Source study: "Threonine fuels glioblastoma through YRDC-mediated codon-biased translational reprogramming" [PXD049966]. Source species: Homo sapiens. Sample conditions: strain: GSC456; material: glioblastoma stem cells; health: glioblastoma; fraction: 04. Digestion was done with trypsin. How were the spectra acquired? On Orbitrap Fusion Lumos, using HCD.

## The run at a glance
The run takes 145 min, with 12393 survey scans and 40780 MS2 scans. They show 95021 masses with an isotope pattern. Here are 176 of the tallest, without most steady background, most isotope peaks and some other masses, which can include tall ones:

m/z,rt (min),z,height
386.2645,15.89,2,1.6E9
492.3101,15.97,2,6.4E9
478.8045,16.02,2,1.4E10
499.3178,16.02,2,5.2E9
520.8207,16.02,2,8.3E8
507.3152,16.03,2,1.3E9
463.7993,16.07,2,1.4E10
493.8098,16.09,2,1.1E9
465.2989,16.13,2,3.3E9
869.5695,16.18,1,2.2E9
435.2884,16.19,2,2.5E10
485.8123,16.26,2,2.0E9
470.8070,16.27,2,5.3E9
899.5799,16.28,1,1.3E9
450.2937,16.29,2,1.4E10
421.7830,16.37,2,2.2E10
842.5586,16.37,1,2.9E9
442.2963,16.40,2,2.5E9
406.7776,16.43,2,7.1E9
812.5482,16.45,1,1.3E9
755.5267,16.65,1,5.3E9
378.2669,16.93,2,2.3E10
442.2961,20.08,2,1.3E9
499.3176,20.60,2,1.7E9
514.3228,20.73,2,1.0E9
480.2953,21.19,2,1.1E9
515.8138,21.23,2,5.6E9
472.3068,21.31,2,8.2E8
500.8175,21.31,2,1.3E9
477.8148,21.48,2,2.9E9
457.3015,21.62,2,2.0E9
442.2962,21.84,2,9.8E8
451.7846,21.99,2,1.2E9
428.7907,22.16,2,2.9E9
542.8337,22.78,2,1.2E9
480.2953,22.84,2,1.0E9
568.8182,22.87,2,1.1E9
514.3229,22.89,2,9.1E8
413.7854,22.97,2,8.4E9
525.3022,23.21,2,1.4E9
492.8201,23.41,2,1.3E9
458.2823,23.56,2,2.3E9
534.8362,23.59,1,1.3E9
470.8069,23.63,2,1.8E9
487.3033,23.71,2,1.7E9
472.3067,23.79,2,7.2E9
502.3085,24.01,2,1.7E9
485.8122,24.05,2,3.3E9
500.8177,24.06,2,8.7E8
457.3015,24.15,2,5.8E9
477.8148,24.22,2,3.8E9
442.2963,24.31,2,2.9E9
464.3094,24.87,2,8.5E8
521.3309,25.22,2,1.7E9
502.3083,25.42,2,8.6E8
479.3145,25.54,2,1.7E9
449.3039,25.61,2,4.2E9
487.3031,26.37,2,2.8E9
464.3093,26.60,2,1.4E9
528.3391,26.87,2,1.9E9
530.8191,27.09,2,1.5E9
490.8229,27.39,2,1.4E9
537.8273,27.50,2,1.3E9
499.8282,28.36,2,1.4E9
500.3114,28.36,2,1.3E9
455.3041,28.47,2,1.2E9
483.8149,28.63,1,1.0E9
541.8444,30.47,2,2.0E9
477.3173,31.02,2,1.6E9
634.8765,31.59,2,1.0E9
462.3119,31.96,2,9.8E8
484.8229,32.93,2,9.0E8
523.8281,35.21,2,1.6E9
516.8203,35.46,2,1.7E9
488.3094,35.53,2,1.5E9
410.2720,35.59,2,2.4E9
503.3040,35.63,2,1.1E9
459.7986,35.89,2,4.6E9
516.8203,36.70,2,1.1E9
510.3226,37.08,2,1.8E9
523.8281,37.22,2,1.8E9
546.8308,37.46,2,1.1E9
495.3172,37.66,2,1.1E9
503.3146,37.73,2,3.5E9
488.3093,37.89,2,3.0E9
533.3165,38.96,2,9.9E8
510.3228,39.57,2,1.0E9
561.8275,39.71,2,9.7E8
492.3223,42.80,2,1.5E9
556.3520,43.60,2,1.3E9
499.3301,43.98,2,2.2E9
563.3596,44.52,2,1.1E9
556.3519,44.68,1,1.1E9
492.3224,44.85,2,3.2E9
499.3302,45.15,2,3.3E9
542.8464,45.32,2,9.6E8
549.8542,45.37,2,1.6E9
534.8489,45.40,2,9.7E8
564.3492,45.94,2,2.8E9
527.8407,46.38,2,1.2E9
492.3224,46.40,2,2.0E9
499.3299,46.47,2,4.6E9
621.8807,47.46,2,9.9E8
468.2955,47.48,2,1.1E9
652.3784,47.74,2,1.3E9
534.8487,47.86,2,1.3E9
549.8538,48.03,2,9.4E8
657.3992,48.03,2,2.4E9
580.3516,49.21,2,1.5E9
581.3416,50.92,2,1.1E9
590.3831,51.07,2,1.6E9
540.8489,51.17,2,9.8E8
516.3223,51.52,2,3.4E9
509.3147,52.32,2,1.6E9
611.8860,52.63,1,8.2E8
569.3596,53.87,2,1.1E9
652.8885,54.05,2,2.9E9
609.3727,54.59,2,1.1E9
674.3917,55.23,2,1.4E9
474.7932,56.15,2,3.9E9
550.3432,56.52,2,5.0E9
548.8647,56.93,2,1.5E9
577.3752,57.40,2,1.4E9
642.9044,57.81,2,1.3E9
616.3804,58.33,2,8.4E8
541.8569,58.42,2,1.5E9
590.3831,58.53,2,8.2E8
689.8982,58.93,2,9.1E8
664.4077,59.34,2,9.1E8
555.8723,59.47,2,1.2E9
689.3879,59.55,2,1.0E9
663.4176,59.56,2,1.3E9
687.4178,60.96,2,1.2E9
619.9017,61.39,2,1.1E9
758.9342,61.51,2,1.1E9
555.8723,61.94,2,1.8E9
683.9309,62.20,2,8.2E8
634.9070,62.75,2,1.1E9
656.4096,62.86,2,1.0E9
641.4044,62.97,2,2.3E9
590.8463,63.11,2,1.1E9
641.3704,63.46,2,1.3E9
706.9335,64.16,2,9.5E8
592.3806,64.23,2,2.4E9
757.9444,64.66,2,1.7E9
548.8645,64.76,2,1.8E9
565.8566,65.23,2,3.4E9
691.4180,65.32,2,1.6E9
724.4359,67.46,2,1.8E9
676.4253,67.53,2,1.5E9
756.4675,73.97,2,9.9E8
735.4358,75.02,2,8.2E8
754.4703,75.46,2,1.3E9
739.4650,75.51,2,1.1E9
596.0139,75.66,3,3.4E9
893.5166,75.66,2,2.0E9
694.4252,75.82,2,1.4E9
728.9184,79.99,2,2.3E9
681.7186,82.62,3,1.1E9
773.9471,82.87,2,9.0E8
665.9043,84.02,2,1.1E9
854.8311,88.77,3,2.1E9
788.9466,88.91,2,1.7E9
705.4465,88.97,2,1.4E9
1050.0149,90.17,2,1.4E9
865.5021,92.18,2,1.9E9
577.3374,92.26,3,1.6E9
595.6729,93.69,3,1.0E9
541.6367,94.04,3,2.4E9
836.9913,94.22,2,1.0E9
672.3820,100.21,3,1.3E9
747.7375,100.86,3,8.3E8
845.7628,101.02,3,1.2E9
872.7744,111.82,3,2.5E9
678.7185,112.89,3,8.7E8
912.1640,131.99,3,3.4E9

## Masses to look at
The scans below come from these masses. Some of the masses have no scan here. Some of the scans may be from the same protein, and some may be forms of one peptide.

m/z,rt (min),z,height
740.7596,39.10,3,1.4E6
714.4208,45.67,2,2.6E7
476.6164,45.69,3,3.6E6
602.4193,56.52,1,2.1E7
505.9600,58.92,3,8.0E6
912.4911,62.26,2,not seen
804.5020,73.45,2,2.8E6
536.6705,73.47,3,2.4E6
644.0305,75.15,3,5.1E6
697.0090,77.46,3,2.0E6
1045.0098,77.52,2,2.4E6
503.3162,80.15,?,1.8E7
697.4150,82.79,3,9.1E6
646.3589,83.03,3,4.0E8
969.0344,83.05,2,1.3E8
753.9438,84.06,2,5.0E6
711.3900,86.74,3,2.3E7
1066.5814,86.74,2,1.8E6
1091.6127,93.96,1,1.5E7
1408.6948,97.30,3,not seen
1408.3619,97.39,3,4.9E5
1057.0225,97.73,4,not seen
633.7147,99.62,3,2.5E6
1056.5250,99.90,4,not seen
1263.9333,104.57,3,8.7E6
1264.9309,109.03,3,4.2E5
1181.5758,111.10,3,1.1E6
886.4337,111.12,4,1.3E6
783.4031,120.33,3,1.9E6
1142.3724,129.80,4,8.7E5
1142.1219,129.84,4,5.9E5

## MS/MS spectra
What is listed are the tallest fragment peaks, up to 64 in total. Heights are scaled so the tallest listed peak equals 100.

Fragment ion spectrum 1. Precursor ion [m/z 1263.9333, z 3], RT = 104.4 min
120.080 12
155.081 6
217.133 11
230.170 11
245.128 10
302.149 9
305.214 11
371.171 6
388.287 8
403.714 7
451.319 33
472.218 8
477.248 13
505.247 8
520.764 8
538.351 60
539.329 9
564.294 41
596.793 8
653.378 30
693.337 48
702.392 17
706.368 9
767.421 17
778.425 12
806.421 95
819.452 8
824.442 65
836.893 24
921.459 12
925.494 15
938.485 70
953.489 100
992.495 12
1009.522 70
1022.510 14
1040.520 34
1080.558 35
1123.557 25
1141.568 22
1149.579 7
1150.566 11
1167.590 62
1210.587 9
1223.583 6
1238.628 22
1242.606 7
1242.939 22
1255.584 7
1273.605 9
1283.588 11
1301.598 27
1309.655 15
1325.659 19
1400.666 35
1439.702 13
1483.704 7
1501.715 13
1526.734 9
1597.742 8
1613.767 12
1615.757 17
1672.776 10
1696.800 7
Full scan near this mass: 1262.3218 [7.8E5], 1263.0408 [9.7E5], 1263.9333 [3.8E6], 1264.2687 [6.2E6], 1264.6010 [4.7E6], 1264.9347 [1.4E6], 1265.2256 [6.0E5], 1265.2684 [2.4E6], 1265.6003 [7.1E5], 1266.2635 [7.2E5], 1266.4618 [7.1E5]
Putative peptide: [TMTpro]-GSDELFSTC[Carbamidomethyl]VTNGPFIM[Oxidation]SSNSASAANGNDSK[TMTpro] [99%]
From: Polypyrimidine tract-binding protein 1 (PTBP1, P26599)
Fragment assignments: imm(F) at 120.080; internal GP at 155.081; internal PF-CO at 217.133; internal PF at 245.128; internal GPF at 302.149; intact tag at 305.214; y1 at 451.319; internal PFIM[Oxidation] at 505.247; y2 at 538.351; b3 at 564.294; y3 at 653.378; b4 at 693.337; y4 at 767.421; a5 at 778.425; b5 at 806.421; y5 at 824.442; y6-NH3 at 921.459; a6 at 925.494; y6 at 938.485; b6 at 953.489; y7-NH3 at 992.495; y7 at 1009.522; b7-H2O at 1022.510; b7 at 1040.520; y8 at 1080.558; b8-H2O at 1123.557; b8 at 1141.568; y9-H2O at 1149.579; y9-NH3 at 1150.566; y9 at 1167.590; y10 at 1238.628; prec-CH4SO+++ at 1242.606; prec-CH4SO+++ 13C at 1242.939; a9 at 1273.605; b9-H2O at 1283.588; b9 at 1301.598; y11 at 1325.659; b10 at 1400.666; y12 at 1439.702; b11-H2O at 1483.704; b11 at 1501.715; y13 at 1526.734; b12-H2O at 1597.742; y14 at 1613.767; b12 at 1615.757; b13 at 1672.776; y15-CH4SO at 1696.800

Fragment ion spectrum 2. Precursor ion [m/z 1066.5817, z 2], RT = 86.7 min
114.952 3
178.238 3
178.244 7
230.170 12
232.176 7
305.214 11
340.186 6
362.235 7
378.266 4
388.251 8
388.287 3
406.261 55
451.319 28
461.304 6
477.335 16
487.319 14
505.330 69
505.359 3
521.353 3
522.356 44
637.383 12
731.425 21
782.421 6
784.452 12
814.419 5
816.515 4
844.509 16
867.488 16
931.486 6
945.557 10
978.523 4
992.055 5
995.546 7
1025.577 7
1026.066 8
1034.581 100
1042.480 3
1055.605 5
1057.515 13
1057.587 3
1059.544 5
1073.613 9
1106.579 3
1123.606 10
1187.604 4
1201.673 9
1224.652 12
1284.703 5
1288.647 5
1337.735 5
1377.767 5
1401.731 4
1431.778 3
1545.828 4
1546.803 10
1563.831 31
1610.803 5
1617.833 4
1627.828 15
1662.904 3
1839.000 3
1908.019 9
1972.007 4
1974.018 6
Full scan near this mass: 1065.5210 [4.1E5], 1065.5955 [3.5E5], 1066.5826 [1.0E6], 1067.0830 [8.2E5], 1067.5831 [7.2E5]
Putative peptide: [TMTpro]-TVPELTQQM[Oxidation]FDAK[TMTpro] [99%]
From: Tubulin beta-4B chain (TUBB4B, P68371) (or a close relative)
Fragment assignments: intact tag at 305.214; internal PEL at 340.186; a1 at 378.266; b1 at 406.261; y1 at 451.319; a2 at 477.335; b2-H2O at 487.319; b2 at 505.330; y2 at 522.356; y3 at 637.383; b4 at 731.425; y11-CH4SO++ at 782.421; y4 at 784.452; y11++ at 814.419; a5 at 816.515; b5 at 844.509; y5-CH4SO at 867.488; y5 at 931.486; b6 at 945.557; y6-CH4SO at 995.546; prec-CH4SO++ at 1034.581; b7-H2O at 1055.605; y6 at 1059.544; b7 at 1073.613; y7-CH4SO at 1123.606; y7 at 1187.604; b8 at 1201.673; y8-CH4SO at 1224.652; b9-CH4SO at 1284.703; y8 at 1288.647; y9-CH4SO at 1337.735; y9 at 1401.731; b10-CH4SO at 1431.778; b11-CH4SO at 1546.803; y11-CH4SO at 1563.831; b11 at 1610.803; b12-CH4SO at 1617.833; y11 at 1627.828; y12-CH4SO at 1662.904

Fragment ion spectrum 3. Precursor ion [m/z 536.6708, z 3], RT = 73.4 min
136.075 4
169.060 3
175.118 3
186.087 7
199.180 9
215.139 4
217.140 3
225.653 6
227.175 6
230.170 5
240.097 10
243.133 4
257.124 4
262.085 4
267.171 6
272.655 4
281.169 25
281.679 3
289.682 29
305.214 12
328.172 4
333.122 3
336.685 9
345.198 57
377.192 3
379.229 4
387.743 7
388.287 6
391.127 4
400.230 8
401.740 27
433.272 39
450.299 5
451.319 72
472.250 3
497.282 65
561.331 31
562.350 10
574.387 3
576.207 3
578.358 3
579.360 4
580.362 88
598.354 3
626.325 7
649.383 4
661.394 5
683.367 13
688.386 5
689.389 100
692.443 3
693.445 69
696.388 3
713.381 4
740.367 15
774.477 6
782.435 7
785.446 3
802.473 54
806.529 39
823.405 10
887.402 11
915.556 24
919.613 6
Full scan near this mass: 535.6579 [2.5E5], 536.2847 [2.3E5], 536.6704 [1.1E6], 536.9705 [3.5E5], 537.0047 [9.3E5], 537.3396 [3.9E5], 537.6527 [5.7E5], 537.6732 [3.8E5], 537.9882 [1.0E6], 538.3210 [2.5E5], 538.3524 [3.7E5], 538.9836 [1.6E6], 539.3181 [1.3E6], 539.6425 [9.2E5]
Putative peptide: [TMTpro]-QQQILLEK[TMTpro] [99%]
From: Kanadaptin (SLC4A1AP, Q9BWU0)
Fragment assignments: internal IL-CO at 199.180; internal LE-CO at 215.139; internal IL at 227.175; internal LE at 243.133; internal QQ at 257.124; y2-H2O++ at 281.679; intact tag at 305.214; b1 at 433.272; y1 at 451.319; b2 at 561.331; y2-H2O at 562.350; y7-H2O++ at 579.360; y2 at 580.362; a3 at 661.394; b3 at 689.389; y3 at 693.445; a4 at 774.477; b4-NH3 at 785.446; b4 at 802.473; y4 at 806.529; b5 at 915.556; y5 at 919.613

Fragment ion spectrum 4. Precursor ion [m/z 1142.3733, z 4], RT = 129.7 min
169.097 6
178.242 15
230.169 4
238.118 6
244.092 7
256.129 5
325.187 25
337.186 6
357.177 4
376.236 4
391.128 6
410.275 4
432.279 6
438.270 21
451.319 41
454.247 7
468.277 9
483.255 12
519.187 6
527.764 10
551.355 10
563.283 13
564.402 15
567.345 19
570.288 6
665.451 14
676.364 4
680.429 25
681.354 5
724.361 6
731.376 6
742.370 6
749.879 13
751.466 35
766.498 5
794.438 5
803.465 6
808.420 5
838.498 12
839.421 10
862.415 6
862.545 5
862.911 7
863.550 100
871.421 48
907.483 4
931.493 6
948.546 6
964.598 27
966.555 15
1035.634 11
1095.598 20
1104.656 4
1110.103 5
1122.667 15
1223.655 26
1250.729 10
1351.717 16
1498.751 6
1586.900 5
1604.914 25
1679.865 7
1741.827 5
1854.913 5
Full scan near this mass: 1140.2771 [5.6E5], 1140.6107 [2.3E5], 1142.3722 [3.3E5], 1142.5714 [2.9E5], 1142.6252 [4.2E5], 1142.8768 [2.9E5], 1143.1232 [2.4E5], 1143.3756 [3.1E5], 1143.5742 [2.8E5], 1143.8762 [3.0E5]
Putative peptide: [TMTpro]-YVLASQEQQM[Oxidation]NEIVTIDQPVQIIPASVQSATPTTIK[TMTpro] with an M+1 precursor [98%]
From: GA-binding protein alpha chain (GABPA, Q06546)
Fragment assignments: internal PA at 169.097; internal PAS-H2O at 238.118; internal NE at 244.092; internal PAS at 256.129; internal QPV at 325.187; internal NEI at 357.177; internal M[Oxidation]NE at 391.128; y5++ at 432.279; internal PVQI at 438.270; y1 at 451.319; b1 at 468.277; internal PASVQ at 483.255; internal QM[Oxidation]NE at 519.187; internal PVQII at 551.355; y2 at 564.402; b2 at 567.345; internal PASVQS at 570.288; y3 at 665.451; b3 at 680.429; b4 at 751.466; y4 at 766.498; b5 at 838.498; y5 at 863.550; b6-H2O at 948.546; y6 at 964.598; b6 at 966.555; y7 at 1035.634; b7 at 1095.598; y8-H2O at 1104.656; y8 at 1122.667; b8 at 1223.655; y9 at 1250.729; b9 at 1351.717; b10 at 1498.751; y13-H2O at 1586.900; y13 at 1604.914; b12 at 1741.827; b13 at 1854.913

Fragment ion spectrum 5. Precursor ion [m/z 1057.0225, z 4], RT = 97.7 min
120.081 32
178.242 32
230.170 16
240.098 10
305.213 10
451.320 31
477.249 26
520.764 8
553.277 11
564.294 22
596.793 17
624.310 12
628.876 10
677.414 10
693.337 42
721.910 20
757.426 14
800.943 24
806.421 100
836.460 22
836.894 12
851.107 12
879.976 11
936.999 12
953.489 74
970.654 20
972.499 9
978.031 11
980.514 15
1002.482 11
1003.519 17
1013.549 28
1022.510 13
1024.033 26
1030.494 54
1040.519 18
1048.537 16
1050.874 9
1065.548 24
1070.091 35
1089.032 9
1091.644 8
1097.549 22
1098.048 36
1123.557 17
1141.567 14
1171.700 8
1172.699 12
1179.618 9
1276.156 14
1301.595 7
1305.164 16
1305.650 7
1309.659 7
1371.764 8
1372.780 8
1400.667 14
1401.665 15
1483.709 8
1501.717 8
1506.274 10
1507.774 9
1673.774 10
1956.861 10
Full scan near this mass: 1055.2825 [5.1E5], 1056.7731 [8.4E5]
Putative peptide: [TMTpro]-GSDELFSTC[Carbamidomethyl]VTNGPFIM[Oxidation]SSNSASAAN[Deamidated]GNDSK[TMTpro]K[TMTpro] with an M+2 precursor [90%]
From: Polypyrimidine tract-binding protein 1 (PTBP1, P26599)
Fragment assignments: imm(F) at 120.081; intact tag at 305.213; y1 at 451.320; b3 at 564.294; y6++ at 628.876; b4 at 693.337; y8++ at 721.910; y9++ at 757.426; y10++ at 800.943; b5 at 806.421; y11++ at 836.460; y19+++ at 851.107; y12++ at 879.976; y13++ at 936.999; b6 at 953.489; y3 at 970.654; y14++ at 980.514; b7-H2O at 1022.510; y15++ at 1024.033; b7 at 1040.519; y16-CH4SO++ at 1065.548; y16-NH3++ at 1089.032; y16++ at 1097.549; y16++ 13C at 1098.048; b8-H2O at 1123.557; b8 at 1141.567; y19++ at 1276.156; b9 at 1301.595; y7 at 1371.764; b10 at 1400.667; b10 13C at 1401.665; b11-H2O at 1483.709; b11 at 1501.717

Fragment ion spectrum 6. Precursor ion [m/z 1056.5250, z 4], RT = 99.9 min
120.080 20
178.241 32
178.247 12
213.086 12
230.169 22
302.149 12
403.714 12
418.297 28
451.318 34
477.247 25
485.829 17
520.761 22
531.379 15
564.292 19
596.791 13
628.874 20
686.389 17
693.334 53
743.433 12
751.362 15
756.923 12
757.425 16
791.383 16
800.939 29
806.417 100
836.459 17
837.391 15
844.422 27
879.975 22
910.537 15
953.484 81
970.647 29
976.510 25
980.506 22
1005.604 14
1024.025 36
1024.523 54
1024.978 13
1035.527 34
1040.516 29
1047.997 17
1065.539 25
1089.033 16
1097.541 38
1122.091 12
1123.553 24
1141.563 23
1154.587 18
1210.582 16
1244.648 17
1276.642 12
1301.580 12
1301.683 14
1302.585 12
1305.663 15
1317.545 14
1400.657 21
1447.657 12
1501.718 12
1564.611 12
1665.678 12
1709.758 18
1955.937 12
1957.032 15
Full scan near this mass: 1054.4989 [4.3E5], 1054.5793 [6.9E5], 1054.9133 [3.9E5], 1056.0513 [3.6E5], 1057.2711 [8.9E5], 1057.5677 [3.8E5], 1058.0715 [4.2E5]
Against scan 1, this peptide measures about 433.29 Da heavier. The peaks in common include that scan's b5, b6, b7, b8, b9, b10, b11 and y1.
Putative peptide: [TMTpro]-GSDELFSTC[Carbamidomethyl]VTNGPFIM[Oxidation]SSNSASAAN[Deamidated]GNDSK[TMTpro]K[TMTpro] [95%]
From: Polypyrimidine tract-binding protein 1 (PTBP1, P26599)
Fragment assignments: imm(F) at 120.080; internal GPF at 302.149; y1 at 451.318; y3++ at 485.829; b3 at 564.292; y6++ at 628.874; y7++ at 686.389; b4 at 693.334; y9++ at 757.425; y10++ at 800.939; b5 at 806.417; y11++ at 836.459; y12++ at 879.975; b6 at 953.484; y3 at 970.647; y14++ at 980.506; y15++ at 1024.025; y15++ 13C at 1024.523; b7 at 1040.516; y16-CH4SO++ at 1065.539; y16-NH3++ at 1089.033; y16++ at 1097.541; b8-H2O at 1123.553; b8 at 1141.563; b9 at 1301.580; b9 13C at 1302.585; b10 at 1400.657; b11 at 1501.718

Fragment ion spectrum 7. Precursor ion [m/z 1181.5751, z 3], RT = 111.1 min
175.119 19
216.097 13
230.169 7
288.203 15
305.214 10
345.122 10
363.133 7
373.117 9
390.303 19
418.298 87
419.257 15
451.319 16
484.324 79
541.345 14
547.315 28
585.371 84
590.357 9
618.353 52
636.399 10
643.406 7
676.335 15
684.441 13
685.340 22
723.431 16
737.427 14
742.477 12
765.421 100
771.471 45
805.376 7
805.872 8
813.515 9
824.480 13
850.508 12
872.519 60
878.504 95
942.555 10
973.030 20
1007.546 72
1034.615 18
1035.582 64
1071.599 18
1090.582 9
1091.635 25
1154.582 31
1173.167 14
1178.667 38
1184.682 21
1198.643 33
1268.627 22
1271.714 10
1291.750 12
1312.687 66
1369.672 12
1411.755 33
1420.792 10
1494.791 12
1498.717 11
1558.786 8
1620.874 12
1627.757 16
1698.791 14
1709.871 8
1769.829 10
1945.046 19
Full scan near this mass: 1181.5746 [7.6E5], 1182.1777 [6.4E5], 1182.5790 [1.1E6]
Putative peptide: [TMTpro]-NQAFIEM[Oxidation]NTEEAANTM[Oxidation]VNYYTSVTPVLR [99%]
From: Polypyrimidine tract-binding protein 1 (PTBP1, P26599)
Fragment assignments: y1 at 175.119; internal NT at 216.097; y2 at 288.203; intact tag at 305.214; internal M[Oxidation]NT-H2O at 345.122; internal M[Oxidation]NT at 363.133; b1 at 419.257; y4 at 484.324; b2 at 547.315; y5 at 585.371; a3 at 590.357; b3 at 618.353; y6 at 684.441; a4 at 737.427; b4 at 765.421; y7 at 771.471; a5 at 850.508; y8 at 872.519; b5 at 878.504; b6 at 1007.546; y9 at 1035.582; b7-CH4SO at 1090.582; b7 at 1154.582; y10 at 1198.643; b8 at 1268.627; y11 at 1312.687; b9 at 1369.672; y12 at 1411.755; y13-CH4SO at 1494.791; b10 at 1498.717; y13 at 1558.786; b11 at 1627.757; b12 at 1698.791; b13 at 1769.829

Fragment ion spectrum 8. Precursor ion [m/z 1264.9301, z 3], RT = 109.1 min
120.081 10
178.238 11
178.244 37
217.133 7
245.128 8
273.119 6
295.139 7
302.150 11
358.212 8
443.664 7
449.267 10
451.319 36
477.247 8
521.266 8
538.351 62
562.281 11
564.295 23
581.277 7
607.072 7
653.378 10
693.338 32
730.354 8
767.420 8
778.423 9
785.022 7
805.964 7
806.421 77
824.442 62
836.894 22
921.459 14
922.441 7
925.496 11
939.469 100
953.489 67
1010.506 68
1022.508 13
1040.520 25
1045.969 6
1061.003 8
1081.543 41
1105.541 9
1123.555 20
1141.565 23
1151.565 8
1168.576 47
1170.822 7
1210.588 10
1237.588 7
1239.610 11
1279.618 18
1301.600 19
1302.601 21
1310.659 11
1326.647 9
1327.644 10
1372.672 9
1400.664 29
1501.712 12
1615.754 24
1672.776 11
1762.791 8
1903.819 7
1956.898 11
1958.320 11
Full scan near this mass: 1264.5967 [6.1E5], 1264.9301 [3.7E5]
Putative peptide: [TMTpro]-GSDELFSTC[Carbamidomethyl]VTNGPFIM[Oxidation]SSNSASAAN[Deamidated]GNDSK[TMTpro] with an M+2 precursor [90%]
From: Polypyrimidine tract-binding protein 1 (PTBP1, P26599)
Fragment assignments: imm(F) at 120.081; internal PF-CO at 217.133; internal PF at 245.128; internal TNG at 273.119; internal GPF at 302.150; internal PFI at 358.212; b2 at 449.267; y1 at 451.319; y2 at 538.351; b3 at 564.295; y3 at 653.378; b4 at 693.338; y4 at 767.420; a5 at 778.423; b5 at 806.421; y5 at 824.442; y6-H2O at 921.459; y6-NH3 at 922.441; a6 at 925.496; y6 at 939.469; b6 at 953.489; y7 at 1010.506; b7-H2O at 1022.508; b7 at 1040.520; y8 at 1081.543; b8-H2O at 1123.555; b8 at 1141.565; y9 at 1168.576; y10 at 1239.610; b9 at 1301.600; b9 13C at 1302.601; y11 at 1326.647; y11 13C at 1327.644; a10 at 1372.672; b10 at 1400.664; b11 at 1501.712; b12 at 1615.754; b13 at 1672.776

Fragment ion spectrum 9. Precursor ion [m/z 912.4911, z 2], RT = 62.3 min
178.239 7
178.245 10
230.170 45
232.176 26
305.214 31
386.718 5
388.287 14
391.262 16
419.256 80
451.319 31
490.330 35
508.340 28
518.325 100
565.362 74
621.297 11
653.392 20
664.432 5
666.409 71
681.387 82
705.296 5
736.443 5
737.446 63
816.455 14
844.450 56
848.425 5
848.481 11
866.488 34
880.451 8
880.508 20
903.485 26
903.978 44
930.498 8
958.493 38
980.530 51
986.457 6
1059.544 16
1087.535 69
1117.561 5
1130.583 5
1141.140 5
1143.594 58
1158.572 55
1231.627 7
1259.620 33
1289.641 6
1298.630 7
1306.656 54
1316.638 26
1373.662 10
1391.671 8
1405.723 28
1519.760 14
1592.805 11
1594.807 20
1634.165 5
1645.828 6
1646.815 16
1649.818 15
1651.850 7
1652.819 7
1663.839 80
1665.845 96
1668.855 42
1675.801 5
Putative peptide: [TMTpro]-NVYYNEATGGK[TMTpro] [99%]
From: Tubulin beta-4B chain (TUBB4B, P68371)
Fragment assignments: intact tag at 305.214; a1 at 391.262; b1 at 419.256; y1 at 451.319; a2 at 490.330; y2 at 508.340; b2 at 518.325; y3 at 565.362; a3 at 653.392; y4 at 666.409; b3 at 681.387; y5 at 737.446; a4 at 816.455; b4 at 844.450; y6-H2O at 848.481; y6 at 866.488; prec-H2O++ at 903.485; prec-NH3++ at 903.978; a5 at 930.498; b5 at 958.493; y7 at 980.530; a6 at 1059.544; b6 at 1087.535; a7 at 1130.583; y8 at 1143.594; b7 at 1158.572; a8 at 1231.627; b8 at 1259.620; y9-NH3 at 1289.641; b9-H2O at 1298.630; y9 at 1306.656; b9 at 1316.638; b10 at 1373.662; y10 at 1405.723

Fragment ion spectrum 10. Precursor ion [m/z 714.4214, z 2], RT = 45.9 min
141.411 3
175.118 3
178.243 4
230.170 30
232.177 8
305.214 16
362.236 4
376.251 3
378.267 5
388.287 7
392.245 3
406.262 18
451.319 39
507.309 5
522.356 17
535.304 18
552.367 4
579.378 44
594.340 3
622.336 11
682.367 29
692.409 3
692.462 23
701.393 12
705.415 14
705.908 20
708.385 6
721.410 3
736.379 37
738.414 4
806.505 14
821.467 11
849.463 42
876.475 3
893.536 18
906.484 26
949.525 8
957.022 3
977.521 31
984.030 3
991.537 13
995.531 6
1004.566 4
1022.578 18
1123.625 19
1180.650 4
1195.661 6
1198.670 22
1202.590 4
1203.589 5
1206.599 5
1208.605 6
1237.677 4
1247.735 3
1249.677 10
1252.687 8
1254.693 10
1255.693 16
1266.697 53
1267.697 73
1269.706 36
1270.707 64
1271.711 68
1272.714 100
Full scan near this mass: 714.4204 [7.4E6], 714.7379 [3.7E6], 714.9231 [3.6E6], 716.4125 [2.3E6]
Putative peptide: [TMTpro]-TESNLGAK[TMTpro] [99%]
From: Large ribosomal subunit protein mL46 (MRPL46, Q9H2W6)
Fragment assignments: intact tag at 305.214; a1 at 378.267; b1 at 406.262; y1 at 451.319; a2 at 507.309; y2 at 522.356; b2 at 535.304; y3 at 579.378; a3 at 594.340; b3 at 622.336; y4 at 692.462; prec-H2O++ at 705.415; prec-NH3++ at 705.908; a4 at 708.385; b4 at 736.379; y5 at 806.505; a5 at 821.467; b5 at 849.463; y6 at 893.536; b6 at 906.484; a7 at 949.525; b7 at 977.521; y7-H2O at 1004.566; y7 at 1022.578

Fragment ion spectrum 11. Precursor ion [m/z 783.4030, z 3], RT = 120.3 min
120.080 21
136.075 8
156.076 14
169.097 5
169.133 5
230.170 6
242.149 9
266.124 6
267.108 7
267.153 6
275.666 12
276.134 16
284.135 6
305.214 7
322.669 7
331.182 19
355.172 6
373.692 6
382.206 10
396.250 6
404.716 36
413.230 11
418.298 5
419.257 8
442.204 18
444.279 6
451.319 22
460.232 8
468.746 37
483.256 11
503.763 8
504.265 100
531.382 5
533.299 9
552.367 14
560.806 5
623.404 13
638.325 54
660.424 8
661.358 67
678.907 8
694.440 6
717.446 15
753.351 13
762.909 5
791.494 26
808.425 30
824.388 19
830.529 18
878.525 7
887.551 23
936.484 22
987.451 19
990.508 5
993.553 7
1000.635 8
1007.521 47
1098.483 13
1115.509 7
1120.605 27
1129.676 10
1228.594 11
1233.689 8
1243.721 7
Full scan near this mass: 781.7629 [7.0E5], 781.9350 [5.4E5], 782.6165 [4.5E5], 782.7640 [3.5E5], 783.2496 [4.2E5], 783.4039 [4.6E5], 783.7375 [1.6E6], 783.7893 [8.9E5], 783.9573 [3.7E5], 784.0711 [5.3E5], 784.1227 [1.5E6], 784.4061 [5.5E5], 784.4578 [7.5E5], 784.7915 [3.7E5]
Putative peptide: [TMTpro]-NNQFQALLQYADPVSAQH [99%]
From: Polypyrimidine tract-binding protein 1 (PTBP1, P26599)
Fragment assignments: imm(F) at 120.080; imm(Y) at 136.075; y1 at 156.076; internal LQ at 242.149; y2-H2O at 266.124; y2-NH3 at 267.108; internal QF at 276.134; y2 at 284.135; intact tag at 305.214; y3 at 355.172; b1 at 419.257; y4 at 442.204; internal PVSAQ at 483.256; b2 at 533.299; y6 at 638.325; b3 at 661.358; y7 at 753.351; b4 at 808.425; y8 at 824.388; b5 at 936.484; y9 at 987.451; b6 at 1007.521; y10-NH3 at 1098.483; y10 at 1115.509; b7 at 1120.605; y11 at 1228.594; b8 at 1233.689

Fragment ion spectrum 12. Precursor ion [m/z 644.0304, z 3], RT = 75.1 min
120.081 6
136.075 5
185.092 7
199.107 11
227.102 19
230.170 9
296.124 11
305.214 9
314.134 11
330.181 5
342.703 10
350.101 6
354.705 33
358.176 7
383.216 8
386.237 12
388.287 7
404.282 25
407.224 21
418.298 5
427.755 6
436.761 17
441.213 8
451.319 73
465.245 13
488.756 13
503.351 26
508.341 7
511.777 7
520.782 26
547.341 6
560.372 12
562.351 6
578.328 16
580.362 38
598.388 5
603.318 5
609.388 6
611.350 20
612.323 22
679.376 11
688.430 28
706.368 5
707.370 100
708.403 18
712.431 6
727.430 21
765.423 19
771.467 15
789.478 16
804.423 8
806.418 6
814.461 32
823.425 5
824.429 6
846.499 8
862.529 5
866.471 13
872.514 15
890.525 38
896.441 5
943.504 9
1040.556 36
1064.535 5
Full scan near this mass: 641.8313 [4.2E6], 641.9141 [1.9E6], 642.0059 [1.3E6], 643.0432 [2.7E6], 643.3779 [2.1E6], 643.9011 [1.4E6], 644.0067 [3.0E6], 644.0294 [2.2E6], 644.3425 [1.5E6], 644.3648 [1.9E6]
Putative peptide: [TMTpro]-VVGQTTPESFEK[TMTpro] [99%]
From: A-kinase anchor protein 12 (AKAP12, Q02952)
Fragment assignments: imm(F) at 120.081; internal TP at 199.107; internal PE at 227.102; internal PES-H2O at 296.124; intact tag at 305.214; internal PES at 314.134; b1 at 404.282; y1 at 451.319; b2 at 503.351; y6-H2O++ at 511.777; y6++ at 520.782; b3 at 560.372; y2-H2O at 562.351; y2 at 580.362; b4 at 688.430; y3 at 727.430; b5-H2O at 771.467; b5 at 789.478; y4 at 814.461; a6 at 862.529; b6-H2O at 872.514; b6 at 890.525; y5 at 943.504; y6 at 1040.556

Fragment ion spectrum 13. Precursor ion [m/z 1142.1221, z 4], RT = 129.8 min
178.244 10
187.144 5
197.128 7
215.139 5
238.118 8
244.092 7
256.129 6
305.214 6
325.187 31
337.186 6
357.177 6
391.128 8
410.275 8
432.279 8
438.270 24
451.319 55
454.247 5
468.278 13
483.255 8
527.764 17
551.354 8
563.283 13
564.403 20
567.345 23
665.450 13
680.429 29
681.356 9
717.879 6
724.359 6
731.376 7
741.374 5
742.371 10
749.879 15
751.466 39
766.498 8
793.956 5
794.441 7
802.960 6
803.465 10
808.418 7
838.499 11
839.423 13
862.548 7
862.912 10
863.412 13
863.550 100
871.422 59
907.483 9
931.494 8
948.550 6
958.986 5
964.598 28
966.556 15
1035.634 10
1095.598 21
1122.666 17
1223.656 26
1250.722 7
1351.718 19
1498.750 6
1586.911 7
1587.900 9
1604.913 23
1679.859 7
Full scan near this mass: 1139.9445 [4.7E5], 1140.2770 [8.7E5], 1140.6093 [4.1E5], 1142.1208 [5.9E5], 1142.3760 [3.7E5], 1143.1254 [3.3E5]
Putative peptide: [TMTpro]-YVLASQEQQM[Oxidation]NEIVTIDQPVQIIPASVQSATPTTIK[TMTpro] [99%]
From: GA-binding protein alpha chain (GABPA, Q06546)
Fragment assignments: internal TI-CO at 187.144; internal PV at 197.128; internal TI at 215.139; internal PAS-H2O at 238.118; internal NE at 244.092; internal PAS at 256.129; intact tag at 305.214; internal QPV at 325.187; internal NEI at 357.177; internal M[Oxidation]NE at 391.128; y5++ at 432.279; internal PVQI at 438.270; y1 at 451.319; b1 at 468.278; internal PASVQ at 483.255; internal PVQII at 551.354; y2 at 564.403; b2 at 567.345; y3 at 665.450; b3 at 680.429; b4 at 751.466; y4 at 766.498; y13-H2O++ at 793.956; y13-NH3++ at 794.441; y13++ at 802.960; y13++ 13C at 803.465; b5 at 838.499; y5 at 863.550; b6-H2O at 948.550; y6 at 964.598; b6 at 966.556; y7 at 1035.634; b7 at 1095.598; y8 at 1122.666; b8 at 1223.656; y9 at 1250.722; b9 at 1351.718; b10 at 1498.750; y13-H2O at 1586.911; y13-NH3 at 1587.900; y13 at 1604.913

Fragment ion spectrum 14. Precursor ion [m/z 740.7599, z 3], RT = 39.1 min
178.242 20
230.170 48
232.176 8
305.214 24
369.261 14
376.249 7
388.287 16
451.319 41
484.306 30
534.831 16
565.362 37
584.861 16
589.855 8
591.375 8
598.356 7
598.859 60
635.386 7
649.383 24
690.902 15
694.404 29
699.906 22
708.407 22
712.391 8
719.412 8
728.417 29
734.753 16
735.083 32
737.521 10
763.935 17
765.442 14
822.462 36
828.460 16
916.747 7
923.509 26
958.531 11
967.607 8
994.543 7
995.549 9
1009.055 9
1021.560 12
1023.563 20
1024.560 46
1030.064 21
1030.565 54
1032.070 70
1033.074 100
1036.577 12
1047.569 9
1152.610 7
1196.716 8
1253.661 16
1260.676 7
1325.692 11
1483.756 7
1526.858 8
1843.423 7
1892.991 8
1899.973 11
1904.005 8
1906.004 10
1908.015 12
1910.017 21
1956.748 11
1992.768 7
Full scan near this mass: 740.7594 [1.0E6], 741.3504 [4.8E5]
Putative peptide: [TMTpro]-K[TMTpro]TETQTTGAENK[TMTpro] [99%]
From: Kanadaptin (SLC4A1AP, Q9BWU0)
Fragment assignments: intact tag at 305.214; b1++ at 369.261; y1 at 451.319; b3++ at 484.306; b4++ at 534.831; y2 at 565.362; b5-H2O++ at 589.855; b5++ at 598.859; b6++ at 649.383; b7-H2O++ at 690.902; y3 at 694.404; b7++ at 699.906; b8-H2O++ at 719.412; b8++ at 728.417; prec-H2O+++ at 734.753; prec-NH3+++ at 735.083; b1 at 737.521; b9++ at 763.935; y4 at 765.442; y5 at 822.462; b10++ at 828.460; y6 at 923.509; b3 at 967.607; y7 at 1024.560; y8 at 1152.610; b5 at 1196.716; y9 at 1253.661; y11 at 1483.756; b9 at 1526.858

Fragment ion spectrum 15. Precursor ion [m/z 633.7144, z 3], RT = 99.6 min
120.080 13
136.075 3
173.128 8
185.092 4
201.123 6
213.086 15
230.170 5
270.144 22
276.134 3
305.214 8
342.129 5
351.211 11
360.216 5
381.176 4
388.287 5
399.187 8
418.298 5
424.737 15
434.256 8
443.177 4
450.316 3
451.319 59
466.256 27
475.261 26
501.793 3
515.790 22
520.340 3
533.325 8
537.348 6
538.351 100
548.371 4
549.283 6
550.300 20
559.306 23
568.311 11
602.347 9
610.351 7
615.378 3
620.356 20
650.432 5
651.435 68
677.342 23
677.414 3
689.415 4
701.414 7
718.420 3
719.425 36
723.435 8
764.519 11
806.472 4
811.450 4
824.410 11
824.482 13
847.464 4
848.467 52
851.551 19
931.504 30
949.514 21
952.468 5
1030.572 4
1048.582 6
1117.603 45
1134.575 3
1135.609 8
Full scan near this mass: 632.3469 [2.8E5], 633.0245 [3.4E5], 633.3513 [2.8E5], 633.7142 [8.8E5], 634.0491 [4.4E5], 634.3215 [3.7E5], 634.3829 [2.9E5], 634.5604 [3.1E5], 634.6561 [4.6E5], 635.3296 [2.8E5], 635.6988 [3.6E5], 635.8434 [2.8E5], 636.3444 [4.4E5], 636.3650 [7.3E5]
Putative peptide: [TMTpro]-EVSVETVSILSK[TMTpro] [99%]
From: A-kinase anchor protein 12 (AKAP12, Q02952)
Fragment assignments: internal TV-CO at 173.128; internal TV at 201.123; intact tag at 305.214; b1 at 434.256; y1 at 451.319; y2-H2O at 520.340; b2 at 533.325; y2 at 538.351; b3-H2O at 602.347; b3 at 620.356; y3 at 651.435; b4-H2O at 701.414; b4 at 719.425; y4 at 764.519; b5 at 848.467; y5 at 851.551; b6-H2O at 931.504; b6 at 949.514; b7-H2O at 1030.572; b7 at 1048.582; b8-H2O at 1117.603; b8 at 1135.609

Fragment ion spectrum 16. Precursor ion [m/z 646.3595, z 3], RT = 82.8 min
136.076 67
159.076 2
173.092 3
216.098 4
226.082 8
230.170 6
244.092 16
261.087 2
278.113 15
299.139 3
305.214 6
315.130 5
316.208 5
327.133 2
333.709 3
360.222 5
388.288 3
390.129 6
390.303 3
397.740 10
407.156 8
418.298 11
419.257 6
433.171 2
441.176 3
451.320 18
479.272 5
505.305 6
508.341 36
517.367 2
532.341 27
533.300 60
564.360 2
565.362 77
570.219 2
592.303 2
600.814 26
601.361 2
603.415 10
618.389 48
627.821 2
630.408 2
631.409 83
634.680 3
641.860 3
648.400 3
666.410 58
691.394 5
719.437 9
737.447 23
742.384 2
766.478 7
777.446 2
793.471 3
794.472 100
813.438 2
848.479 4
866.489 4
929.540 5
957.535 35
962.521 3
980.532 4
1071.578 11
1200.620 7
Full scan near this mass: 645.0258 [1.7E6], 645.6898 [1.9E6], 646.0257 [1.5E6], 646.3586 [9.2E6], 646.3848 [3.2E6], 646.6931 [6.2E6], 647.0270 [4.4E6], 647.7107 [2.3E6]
Against scan 9, this peptide measures about 113.09 Da heavier. The peaks in common include scan 9's y1, y2, y3, y4, y5, y6 and y7. Moved by the same mass: scan 9's b1 to 532.341 (b2 here), b2 to 631.409 (b3 here), b3 to 794.472 (b4 here), b4 to 957.535 (b5 here), b5 to 1071.578 (b6 here).
Putative peptide: [TMTpro]-INVYYNEATGGK[TMTpro] [99%]
From: Tubulin beta-4B chain (TUBB4B, P68371)
Fragment assignments: imm(Y) at 136.076; internal TG at 159.076; internal AT at 173.092; internal TGG at 216.098; internal NE-H2O at 226.082; internal NE at 244.092; internal YN at 278.113; internal YY-CO at 299.139; intact tag at 305.214; internal NEA at 315.130; internal YY at 327.133; y4++ at 333.709; y5-H2O++ at 360.222; a1 at 390.303; internal YNE at 407.156; b1 at 418.298; internal YYN at 441.176; y1 at 451.320; y2 at 508.341; b2 at 532.341; y3 at 565.362; internal YYNE at 570.219; a3 at 603.415; b3 at 631.409; y4-H2O at 648.400; y4 at 666.410; y5-H2O at 719.437; y5 at 737.447; a4 at 766.478; b4-NH3 at 777.446; b4 at 794.472; y6-H2O at 848.479; y6 at 866.489; a5 at 929.540; b5 at 957.535; y7-H2O at 962.521; y7 at 980.532; b6 at 1071.578; b7 at 1200.620

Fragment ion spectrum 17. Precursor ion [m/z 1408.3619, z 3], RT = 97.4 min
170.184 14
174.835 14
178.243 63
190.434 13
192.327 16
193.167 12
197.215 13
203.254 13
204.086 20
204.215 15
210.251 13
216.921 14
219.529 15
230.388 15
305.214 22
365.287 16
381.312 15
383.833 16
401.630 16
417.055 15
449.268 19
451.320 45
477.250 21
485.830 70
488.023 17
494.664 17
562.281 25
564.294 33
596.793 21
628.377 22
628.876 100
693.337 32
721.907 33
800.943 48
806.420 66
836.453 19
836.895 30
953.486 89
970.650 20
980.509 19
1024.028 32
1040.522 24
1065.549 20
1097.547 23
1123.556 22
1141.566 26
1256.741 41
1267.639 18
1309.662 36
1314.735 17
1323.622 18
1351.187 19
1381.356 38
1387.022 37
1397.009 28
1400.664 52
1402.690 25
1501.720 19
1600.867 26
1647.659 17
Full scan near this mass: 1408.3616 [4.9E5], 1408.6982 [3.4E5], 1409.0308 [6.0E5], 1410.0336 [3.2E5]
The same neutral mass as scan 6, in a different charge state, but 3 min earlier. Recurring here: scan 6's y3, y3++, y6++, y10++, y11++, y14++, y15++ and y16++.
Putative peptide: [TMTpro]-GSDELFSTC[Carbamidomethyl]VTNGPFIM[Oxidation]SSNSASAAN[Deamidated]GNDSK[TMTpro]K[TMTpro] [98%]
From: Polypyrimidine tract-binding protein 1 (PTBP1, P26599)
Fragment assignments: intact tag at 305.214; b2 at 449.268; y1 at 451.320; y3++ at 485.830; b3 at 564.294; y6++ at 628.876; b4 at 693.337; y8++ at 721.907; y10++ at 800.943; b5 at 806.420; y11++ at 836.453; b6 at 953.486; y3 at 970.650; y14++ at 980.509; y15++ at 1024.028; b7 at 1040.522; y16-CH4SO++ at 1065.549; y16++ at 1097.547; b8-H2O at 1123.556; b8 at 1141.566; y6 at 1256.741; y19-NH3++ at 1267.639; prec-CH4SO+++ at 1387.022; b10 at 1400.664; prec-NH3+++ at 1402.690; b11 at 1501.720; y10 at 1600.867

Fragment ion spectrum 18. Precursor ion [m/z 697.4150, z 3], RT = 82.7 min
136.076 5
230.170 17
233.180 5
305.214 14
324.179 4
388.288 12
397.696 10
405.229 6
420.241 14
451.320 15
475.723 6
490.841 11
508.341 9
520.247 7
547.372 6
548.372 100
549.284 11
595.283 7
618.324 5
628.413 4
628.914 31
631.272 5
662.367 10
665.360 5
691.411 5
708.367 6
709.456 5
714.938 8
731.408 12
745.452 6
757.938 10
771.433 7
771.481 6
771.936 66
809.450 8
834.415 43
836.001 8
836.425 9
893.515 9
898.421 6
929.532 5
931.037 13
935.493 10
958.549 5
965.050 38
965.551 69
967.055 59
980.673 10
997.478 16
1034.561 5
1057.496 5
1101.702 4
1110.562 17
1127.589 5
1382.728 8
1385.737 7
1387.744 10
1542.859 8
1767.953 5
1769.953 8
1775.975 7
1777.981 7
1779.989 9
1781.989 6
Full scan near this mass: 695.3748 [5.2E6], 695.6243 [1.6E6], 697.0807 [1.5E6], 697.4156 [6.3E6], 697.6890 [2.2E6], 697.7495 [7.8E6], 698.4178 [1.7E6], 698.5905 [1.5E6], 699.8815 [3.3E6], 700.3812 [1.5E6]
Putative peptide: [TMTpro]-DELGDYLK[TMTpro]PK[TMTpro] [99%]
From: Large ribosomal subunit protein mL46 (MRPL46, Q9H2W6)
Fragment assignments: imm(Y) at 136.076; intact tag at 305.214; b1 at 420.241; y1 at 451.320; y3++ at 490.841; y2 at 548.372; b2 at 549.284; y5++ at 628.914; b3 at 662.367; prec-H2O+++ at 691.411; internal YLK[TMTpro] at 709.456; y7++ at 714.938; y8++ at 771.481; b8++ at 771.936; b5 at 834.415; y9++ at 836.001; y3 at 980.673; b6 at 997.478; b7 at 1110.562; b8 at 1542.859

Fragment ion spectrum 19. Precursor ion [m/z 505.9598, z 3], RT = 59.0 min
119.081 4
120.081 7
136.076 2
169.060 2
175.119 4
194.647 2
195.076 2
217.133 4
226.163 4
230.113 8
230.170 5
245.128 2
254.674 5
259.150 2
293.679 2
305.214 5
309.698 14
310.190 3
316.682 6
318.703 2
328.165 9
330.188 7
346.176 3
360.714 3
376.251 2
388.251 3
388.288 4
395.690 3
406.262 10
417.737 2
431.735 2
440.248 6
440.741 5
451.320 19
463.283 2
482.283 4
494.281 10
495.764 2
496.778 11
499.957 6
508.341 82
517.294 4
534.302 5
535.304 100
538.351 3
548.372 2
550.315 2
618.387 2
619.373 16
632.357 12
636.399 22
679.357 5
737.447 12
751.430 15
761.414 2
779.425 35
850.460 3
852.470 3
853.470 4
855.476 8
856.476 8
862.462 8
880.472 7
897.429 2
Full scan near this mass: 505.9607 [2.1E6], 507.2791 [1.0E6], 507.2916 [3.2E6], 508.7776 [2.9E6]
Putative peptide: [TMTpro]-TEPFTQGK[TMTpro] [99%]
From: A-kinase anchor protein 12 (AKAP12, Q02952)
Fragment assignments: imm(F) at 120.081; internal PF-CO at 217.133; y1++ at 226.163; internal TQ at 230.113; internal PF at 245.128; y2++ at 254.674; intact tag at 305.214; y3-NH3++ at 310.190; y3++ at 318.703; internal PFT-H2O at 328.165; internal PFT at 346.176; y4-NH3++ at 360.714; b1 at 406.262; y1 at 451.320; y6-H2O++ at 482.283; prec-H2O+++ at 499.957; y2 at 508.341; b2-H2O at 517.294; b2 at 535.304; y3-H2O at 618.387; y3-NH3 at 619.373; b3 at 632.357; y3 at 636.399; y4 at 737.447; a4 at 751.430; b4-H2O at 761.414; b4 at 779.425; b5-H2O at 862.462; b5 at 880.472

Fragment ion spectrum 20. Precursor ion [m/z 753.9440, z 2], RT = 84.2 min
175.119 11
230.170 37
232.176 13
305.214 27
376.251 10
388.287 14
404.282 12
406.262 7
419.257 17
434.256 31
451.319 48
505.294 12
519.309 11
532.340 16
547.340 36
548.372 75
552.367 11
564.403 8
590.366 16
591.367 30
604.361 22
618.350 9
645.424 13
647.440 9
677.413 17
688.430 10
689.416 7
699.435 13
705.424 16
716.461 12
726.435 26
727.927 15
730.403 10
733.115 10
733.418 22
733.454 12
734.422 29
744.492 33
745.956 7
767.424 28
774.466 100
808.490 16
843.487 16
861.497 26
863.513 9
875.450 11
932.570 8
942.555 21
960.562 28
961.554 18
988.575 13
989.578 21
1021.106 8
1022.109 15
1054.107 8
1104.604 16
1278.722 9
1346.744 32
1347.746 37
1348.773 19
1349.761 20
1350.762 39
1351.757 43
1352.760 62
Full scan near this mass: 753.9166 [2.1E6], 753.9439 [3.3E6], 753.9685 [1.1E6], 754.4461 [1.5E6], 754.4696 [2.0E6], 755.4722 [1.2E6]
Putative peptide: [TMTpro]-VDVAISTSALAR [70%]; another sequence or form [30%]
From: COMM domain-containing protein 5 (COMMD5, Q9GZQ3), if the peptide is right
Fragment assignments: y1 at 175.119; intact tag at 305.214; b1 at 404.282; b2 at 519.309; b4 at 689.416; y10 at 988.575

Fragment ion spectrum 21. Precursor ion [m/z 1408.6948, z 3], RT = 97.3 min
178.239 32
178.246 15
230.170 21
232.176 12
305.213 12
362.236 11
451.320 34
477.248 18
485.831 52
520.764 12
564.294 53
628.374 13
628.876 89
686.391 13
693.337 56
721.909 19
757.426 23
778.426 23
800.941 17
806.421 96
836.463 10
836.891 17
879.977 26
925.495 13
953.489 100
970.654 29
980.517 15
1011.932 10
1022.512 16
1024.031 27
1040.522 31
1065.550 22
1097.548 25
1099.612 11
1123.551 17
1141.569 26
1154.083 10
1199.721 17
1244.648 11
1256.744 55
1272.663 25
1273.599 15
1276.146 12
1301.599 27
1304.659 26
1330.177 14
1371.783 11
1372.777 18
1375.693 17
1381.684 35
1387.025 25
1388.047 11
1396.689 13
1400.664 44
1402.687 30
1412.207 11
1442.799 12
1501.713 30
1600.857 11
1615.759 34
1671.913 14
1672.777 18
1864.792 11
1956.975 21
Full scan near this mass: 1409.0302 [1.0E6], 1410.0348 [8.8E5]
Putative peptide: [TMTpro]-GSDELFSTC[Carbamidomethyl]VTNGPFIM[Oxidation]SSNSASAAN[Deamidated]GNDSK[TMTpro]K[TMTpro] with an M+1 precursor [90%]
From: Polypyrimidine tract-binding protein 1 (PTBP1, P26599)
Fragment assignments: intact tag at 305.213; b1 at 362.236; y1 at 451.320; y3++ at 485.831; b3 at 564.294; y6++ at 628.876; y7++ at 686.391; b4 at 693.337; y8++ at 721.909; y9++ at 757.426; a5 at 778.426; y10++ at 800.941; b5 at 806.421; y11++ at 836.463; y12++ at 879.977; a6 at 925.495; b6 at 953.489; y3 at 970.654; y14++ at 980.517; b7-H2O at 1022.512; y15++ at 1024.031; b7 at 1040.522; y16-CH4SO++ at 1065.550; y16++ at 1097.548; b8-H2O at 1123.551; b8 at 1141.569; y17++ at 1154.083; y5 at 1199.721; y6 at 1256.744; y20-CH4SO++ at 1272.663; a9 at 1273.599; y19++ at 1276.146; b9 at 1301.599; y20++ at 1304.659; y7 at 1371.783; y7 13C at 1372.777; prec-CH4SO+++ at 1387.025; b10 at 1400.664; prec-NH3+++ at 1402.687; y22++ at 1412.207; y8 at 1442.799; b11 at 1501.713; b12 at 1615.759; y11 at 1671.913; b13 at 1672.777

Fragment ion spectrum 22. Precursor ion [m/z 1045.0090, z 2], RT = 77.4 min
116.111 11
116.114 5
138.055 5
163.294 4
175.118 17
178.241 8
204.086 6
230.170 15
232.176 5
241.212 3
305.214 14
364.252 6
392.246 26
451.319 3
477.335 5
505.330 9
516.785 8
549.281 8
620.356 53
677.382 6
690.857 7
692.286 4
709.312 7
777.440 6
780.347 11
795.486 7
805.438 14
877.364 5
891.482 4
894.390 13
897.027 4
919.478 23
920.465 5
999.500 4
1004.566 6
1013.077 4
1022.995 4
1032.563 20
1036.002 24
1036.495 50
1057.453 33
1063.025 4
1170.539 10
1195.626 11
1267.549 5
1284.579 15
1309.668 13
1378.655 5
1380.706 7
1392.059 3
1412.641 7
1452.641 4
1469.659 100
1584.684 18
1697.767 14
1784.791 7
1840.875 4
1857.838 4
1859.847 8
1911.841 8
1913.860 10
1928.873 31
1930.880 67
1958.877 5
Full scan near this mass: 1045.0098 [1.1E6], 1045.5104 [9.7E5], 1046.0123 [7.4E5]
Putative peptide: [TMTpro]-SLDGQNIYNAC[Carbamidomethyl]C[Carbamidomethyl]TLR [99%]
From: Polypyrimidine tract-binding protein 1 (PTBP1, P26599)
Fragment assignments: y1 at 175.118; intact tag at 305.214; a1 at 364.252; b1 at 392.246; a2 at 477.335; b2 at 505.330; y4 at 549.281; b3 at 620.356; b4 at 677.382; y5-NH3 at 692.286; y5 at 709.312; a5 at 777.440; y6 at 780.347; b5 at 805.438; y7-NH3 at 877.364; a6 at 891.482; y7 at 894.390; b6 at 919.478; a7 at 1004.566; b7 at 1032.563; prec-H2O++ at 1036.002; prec-NH3++ at 1036.495; y8 at 1057.453; y9 at 1170.539; b8 at 1195.626; y10-NH3 at 1267.549; y10 at 1284.579; b9 at 1309.668; b10 at 1380.706; y11 at 1412.641; y12-NH3 at 1452.641; y12 at 1469.659; y13 at 1584.684; y14 at 1697.767; b13-NH3 at 1784.791

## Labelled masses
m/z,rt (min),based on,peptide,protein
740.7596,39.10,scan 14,[TMTpro]-K[TMTpro]TETQTTGAENK[TMTpro],SLC4A1AP
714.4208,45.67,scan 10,[TMTpro]-TESNLGAK[TMTpro],MRPL46
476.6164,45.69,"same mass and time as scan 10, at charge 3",[TMTpro]-TESNLGAK[TMTpro],MRPL46
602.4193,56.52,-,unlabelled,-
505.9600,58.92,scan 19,[TMTpro]-TEPFTQGK[TMTpro],AKAP12
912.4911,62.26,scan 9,[TMTpro]-NVYYNEATGGK[TMTpro],TUBB4B
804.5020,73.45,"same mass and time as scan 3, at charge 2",[TMTpro]-QQQILLEK[TMTpro],SLC4A1AP
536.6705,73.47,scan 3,[TMTpro]-QQQILLEK[TMTpro],SLC4A1AP
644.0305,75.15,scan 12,[TMTpro]-VVGQTTPESFEK[TMTpro],AKAP12
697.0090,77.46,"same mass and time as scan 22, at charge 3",[TMTpro]-SLDGQNIYNAC[Carbamidomethyl]C[Carbamidomethyl]TLR,PTBP1
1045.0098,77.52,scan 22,[TMTpro]-SLDGQNIYNAC[Carbamidomethyl]C[Carbamidomethyl]TLR,PTBP1
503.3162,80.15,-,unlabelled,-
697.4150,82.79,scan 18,[TMTpro]-DELGDYLK[TMTpro]PK[TMTpro],MRPL46
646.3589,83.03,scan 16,[TMTpro]-INVYYNEATGGK[TMTpro],TUBB4B
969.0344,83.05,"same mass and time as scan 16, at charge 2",[TMTpro]-INVYYNEATGGK[TMTpro],TUBB4B
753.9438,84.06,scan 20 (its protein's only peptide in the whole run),[TMTpro]-VDVAISTSALAR (uncertain),"COMMD5, if the peptide is right (rests on one peptide)"
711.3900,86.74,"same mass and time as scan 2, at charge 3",[TMTpro]-TVPELTQQM[Oxidation]FDAK[TMTpro],TUBB4B (or a close relative)
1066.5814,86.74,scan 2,[TMTpro]-TVPELTQQM[Oxidation]FDAK[TMTpro],TUBB4B (or a close relative)
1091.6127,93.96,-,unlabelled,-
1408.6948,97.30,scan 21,[TMTpro]-GSDELFSTC[Carbamidomethyl]VTNGPFIM[Oxidation]SSNSASAAN[Deamidated]GNDSK[TMTpro]K[TMTpro] with an M+1 precursor,PTBP1
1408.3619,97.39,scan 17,[TMTpro]-GSDELFSTC[Carbamidomethyl]VTNGPFIM[Oxidation]SSNSASAAN[Deamidated]GNDSK[TMTpro]K[TMTpro],PTBP1
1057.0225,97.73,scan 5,[TMTpro]-GSDELFSTC[Carbamidomethyl]VTNGPFIM[Oxidation]SSNSASAAN[Deamidated]GNDSK[TMTpro]K[TMTpro] with an M+2 precursor,PTBP1
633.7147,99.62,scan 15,[TMTpro]-EVSVETVSILSK[TMTpro],AKAP12
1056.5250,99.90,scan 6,[TMTpro]-GSDELFSTC[Carbamidomethyl]VTNGPFIM[Oxidation]SSNSASAAN[Deamidated]GNDSK[TMTpro]K[TMTpro],PTBP1
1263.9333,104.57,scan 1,[TMTpro]-GSDELFSTC[Carbamidomethyl]VTNGPFIM[Oxidation]SSNSASAANGNDSK[TMTpro],PTBP1
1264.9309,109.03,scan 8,[TMTpro]-GSDELFSTC[Carbamidomethyl]VTNGPFIM[Oxidation]SSNSASAAN[Deamidated]GNDSK[TMTpro] with an M+2 precursor,PTBP1
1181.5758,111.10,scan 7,[TMTpro]-NQAFIEM[Oxidation]NTEEAANTM[Oxidation]VNYYTSVTPVLR,PTBP1
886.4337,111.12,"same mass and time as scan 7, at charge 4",[TMTpro]-NQAFIEM[Oxidation]NTEEAANTM[Oxidation]VNYYTSVTPVLR,PTBP1
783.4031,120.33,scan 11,[TMTpro]-NNQFQALLQYADPVSAQH,PTBP1
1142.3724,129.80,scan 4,[TMTpro]-YVLASQEQQM[Oxidation]NEIVTIDQPVQIIPASVQSATPTTIK[TMTpro] with an M+1 precursor,GABPA
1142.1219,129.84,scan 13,[TMTpro]-YVLASQEQQM[Oxidation]NEIVTIDQPVQIIPASVQSATPTTIK[TMTpro],GABPA

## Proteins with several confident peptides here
- Scans 1, 5, 6, 7, 8, 11, 17, 21 and 22: 5 peptides of Polypyrimidine tract-binding protein 1 (PTBP1, P26599). These scans cover residues 15-46, 95-122, 219-236 and 240-254 of its 557 residues.
- Scans 2, 9 and 16: 3 peptides of Tubulin beta-4B chain (TUBB4B, P68371). These scans cover residues 47-58 and 285-297 of its 445 residues. 1 of the peptides could also come from a close relative.
- Scans 3 and 14: 2 peptides of Kanadaptin (SLC4A1AP, Q9BWU0). These scans cover residues 244-251 and 534-545 of its 742 residues.
- Scans 10 and 18: 2 peptides of Large ribosomal subunit protein mL46 (MRPL46, Q9H2W6). These scans cover residues 223-230 and 258-267 of its 279 residues.
- Scans 12, 15 and 19: 3 peptides of A-kinase anchor protein 12 (AKAP12, Q02952). These scans cover residues 1103-1122 and 1249-1260 of its 1782 residues.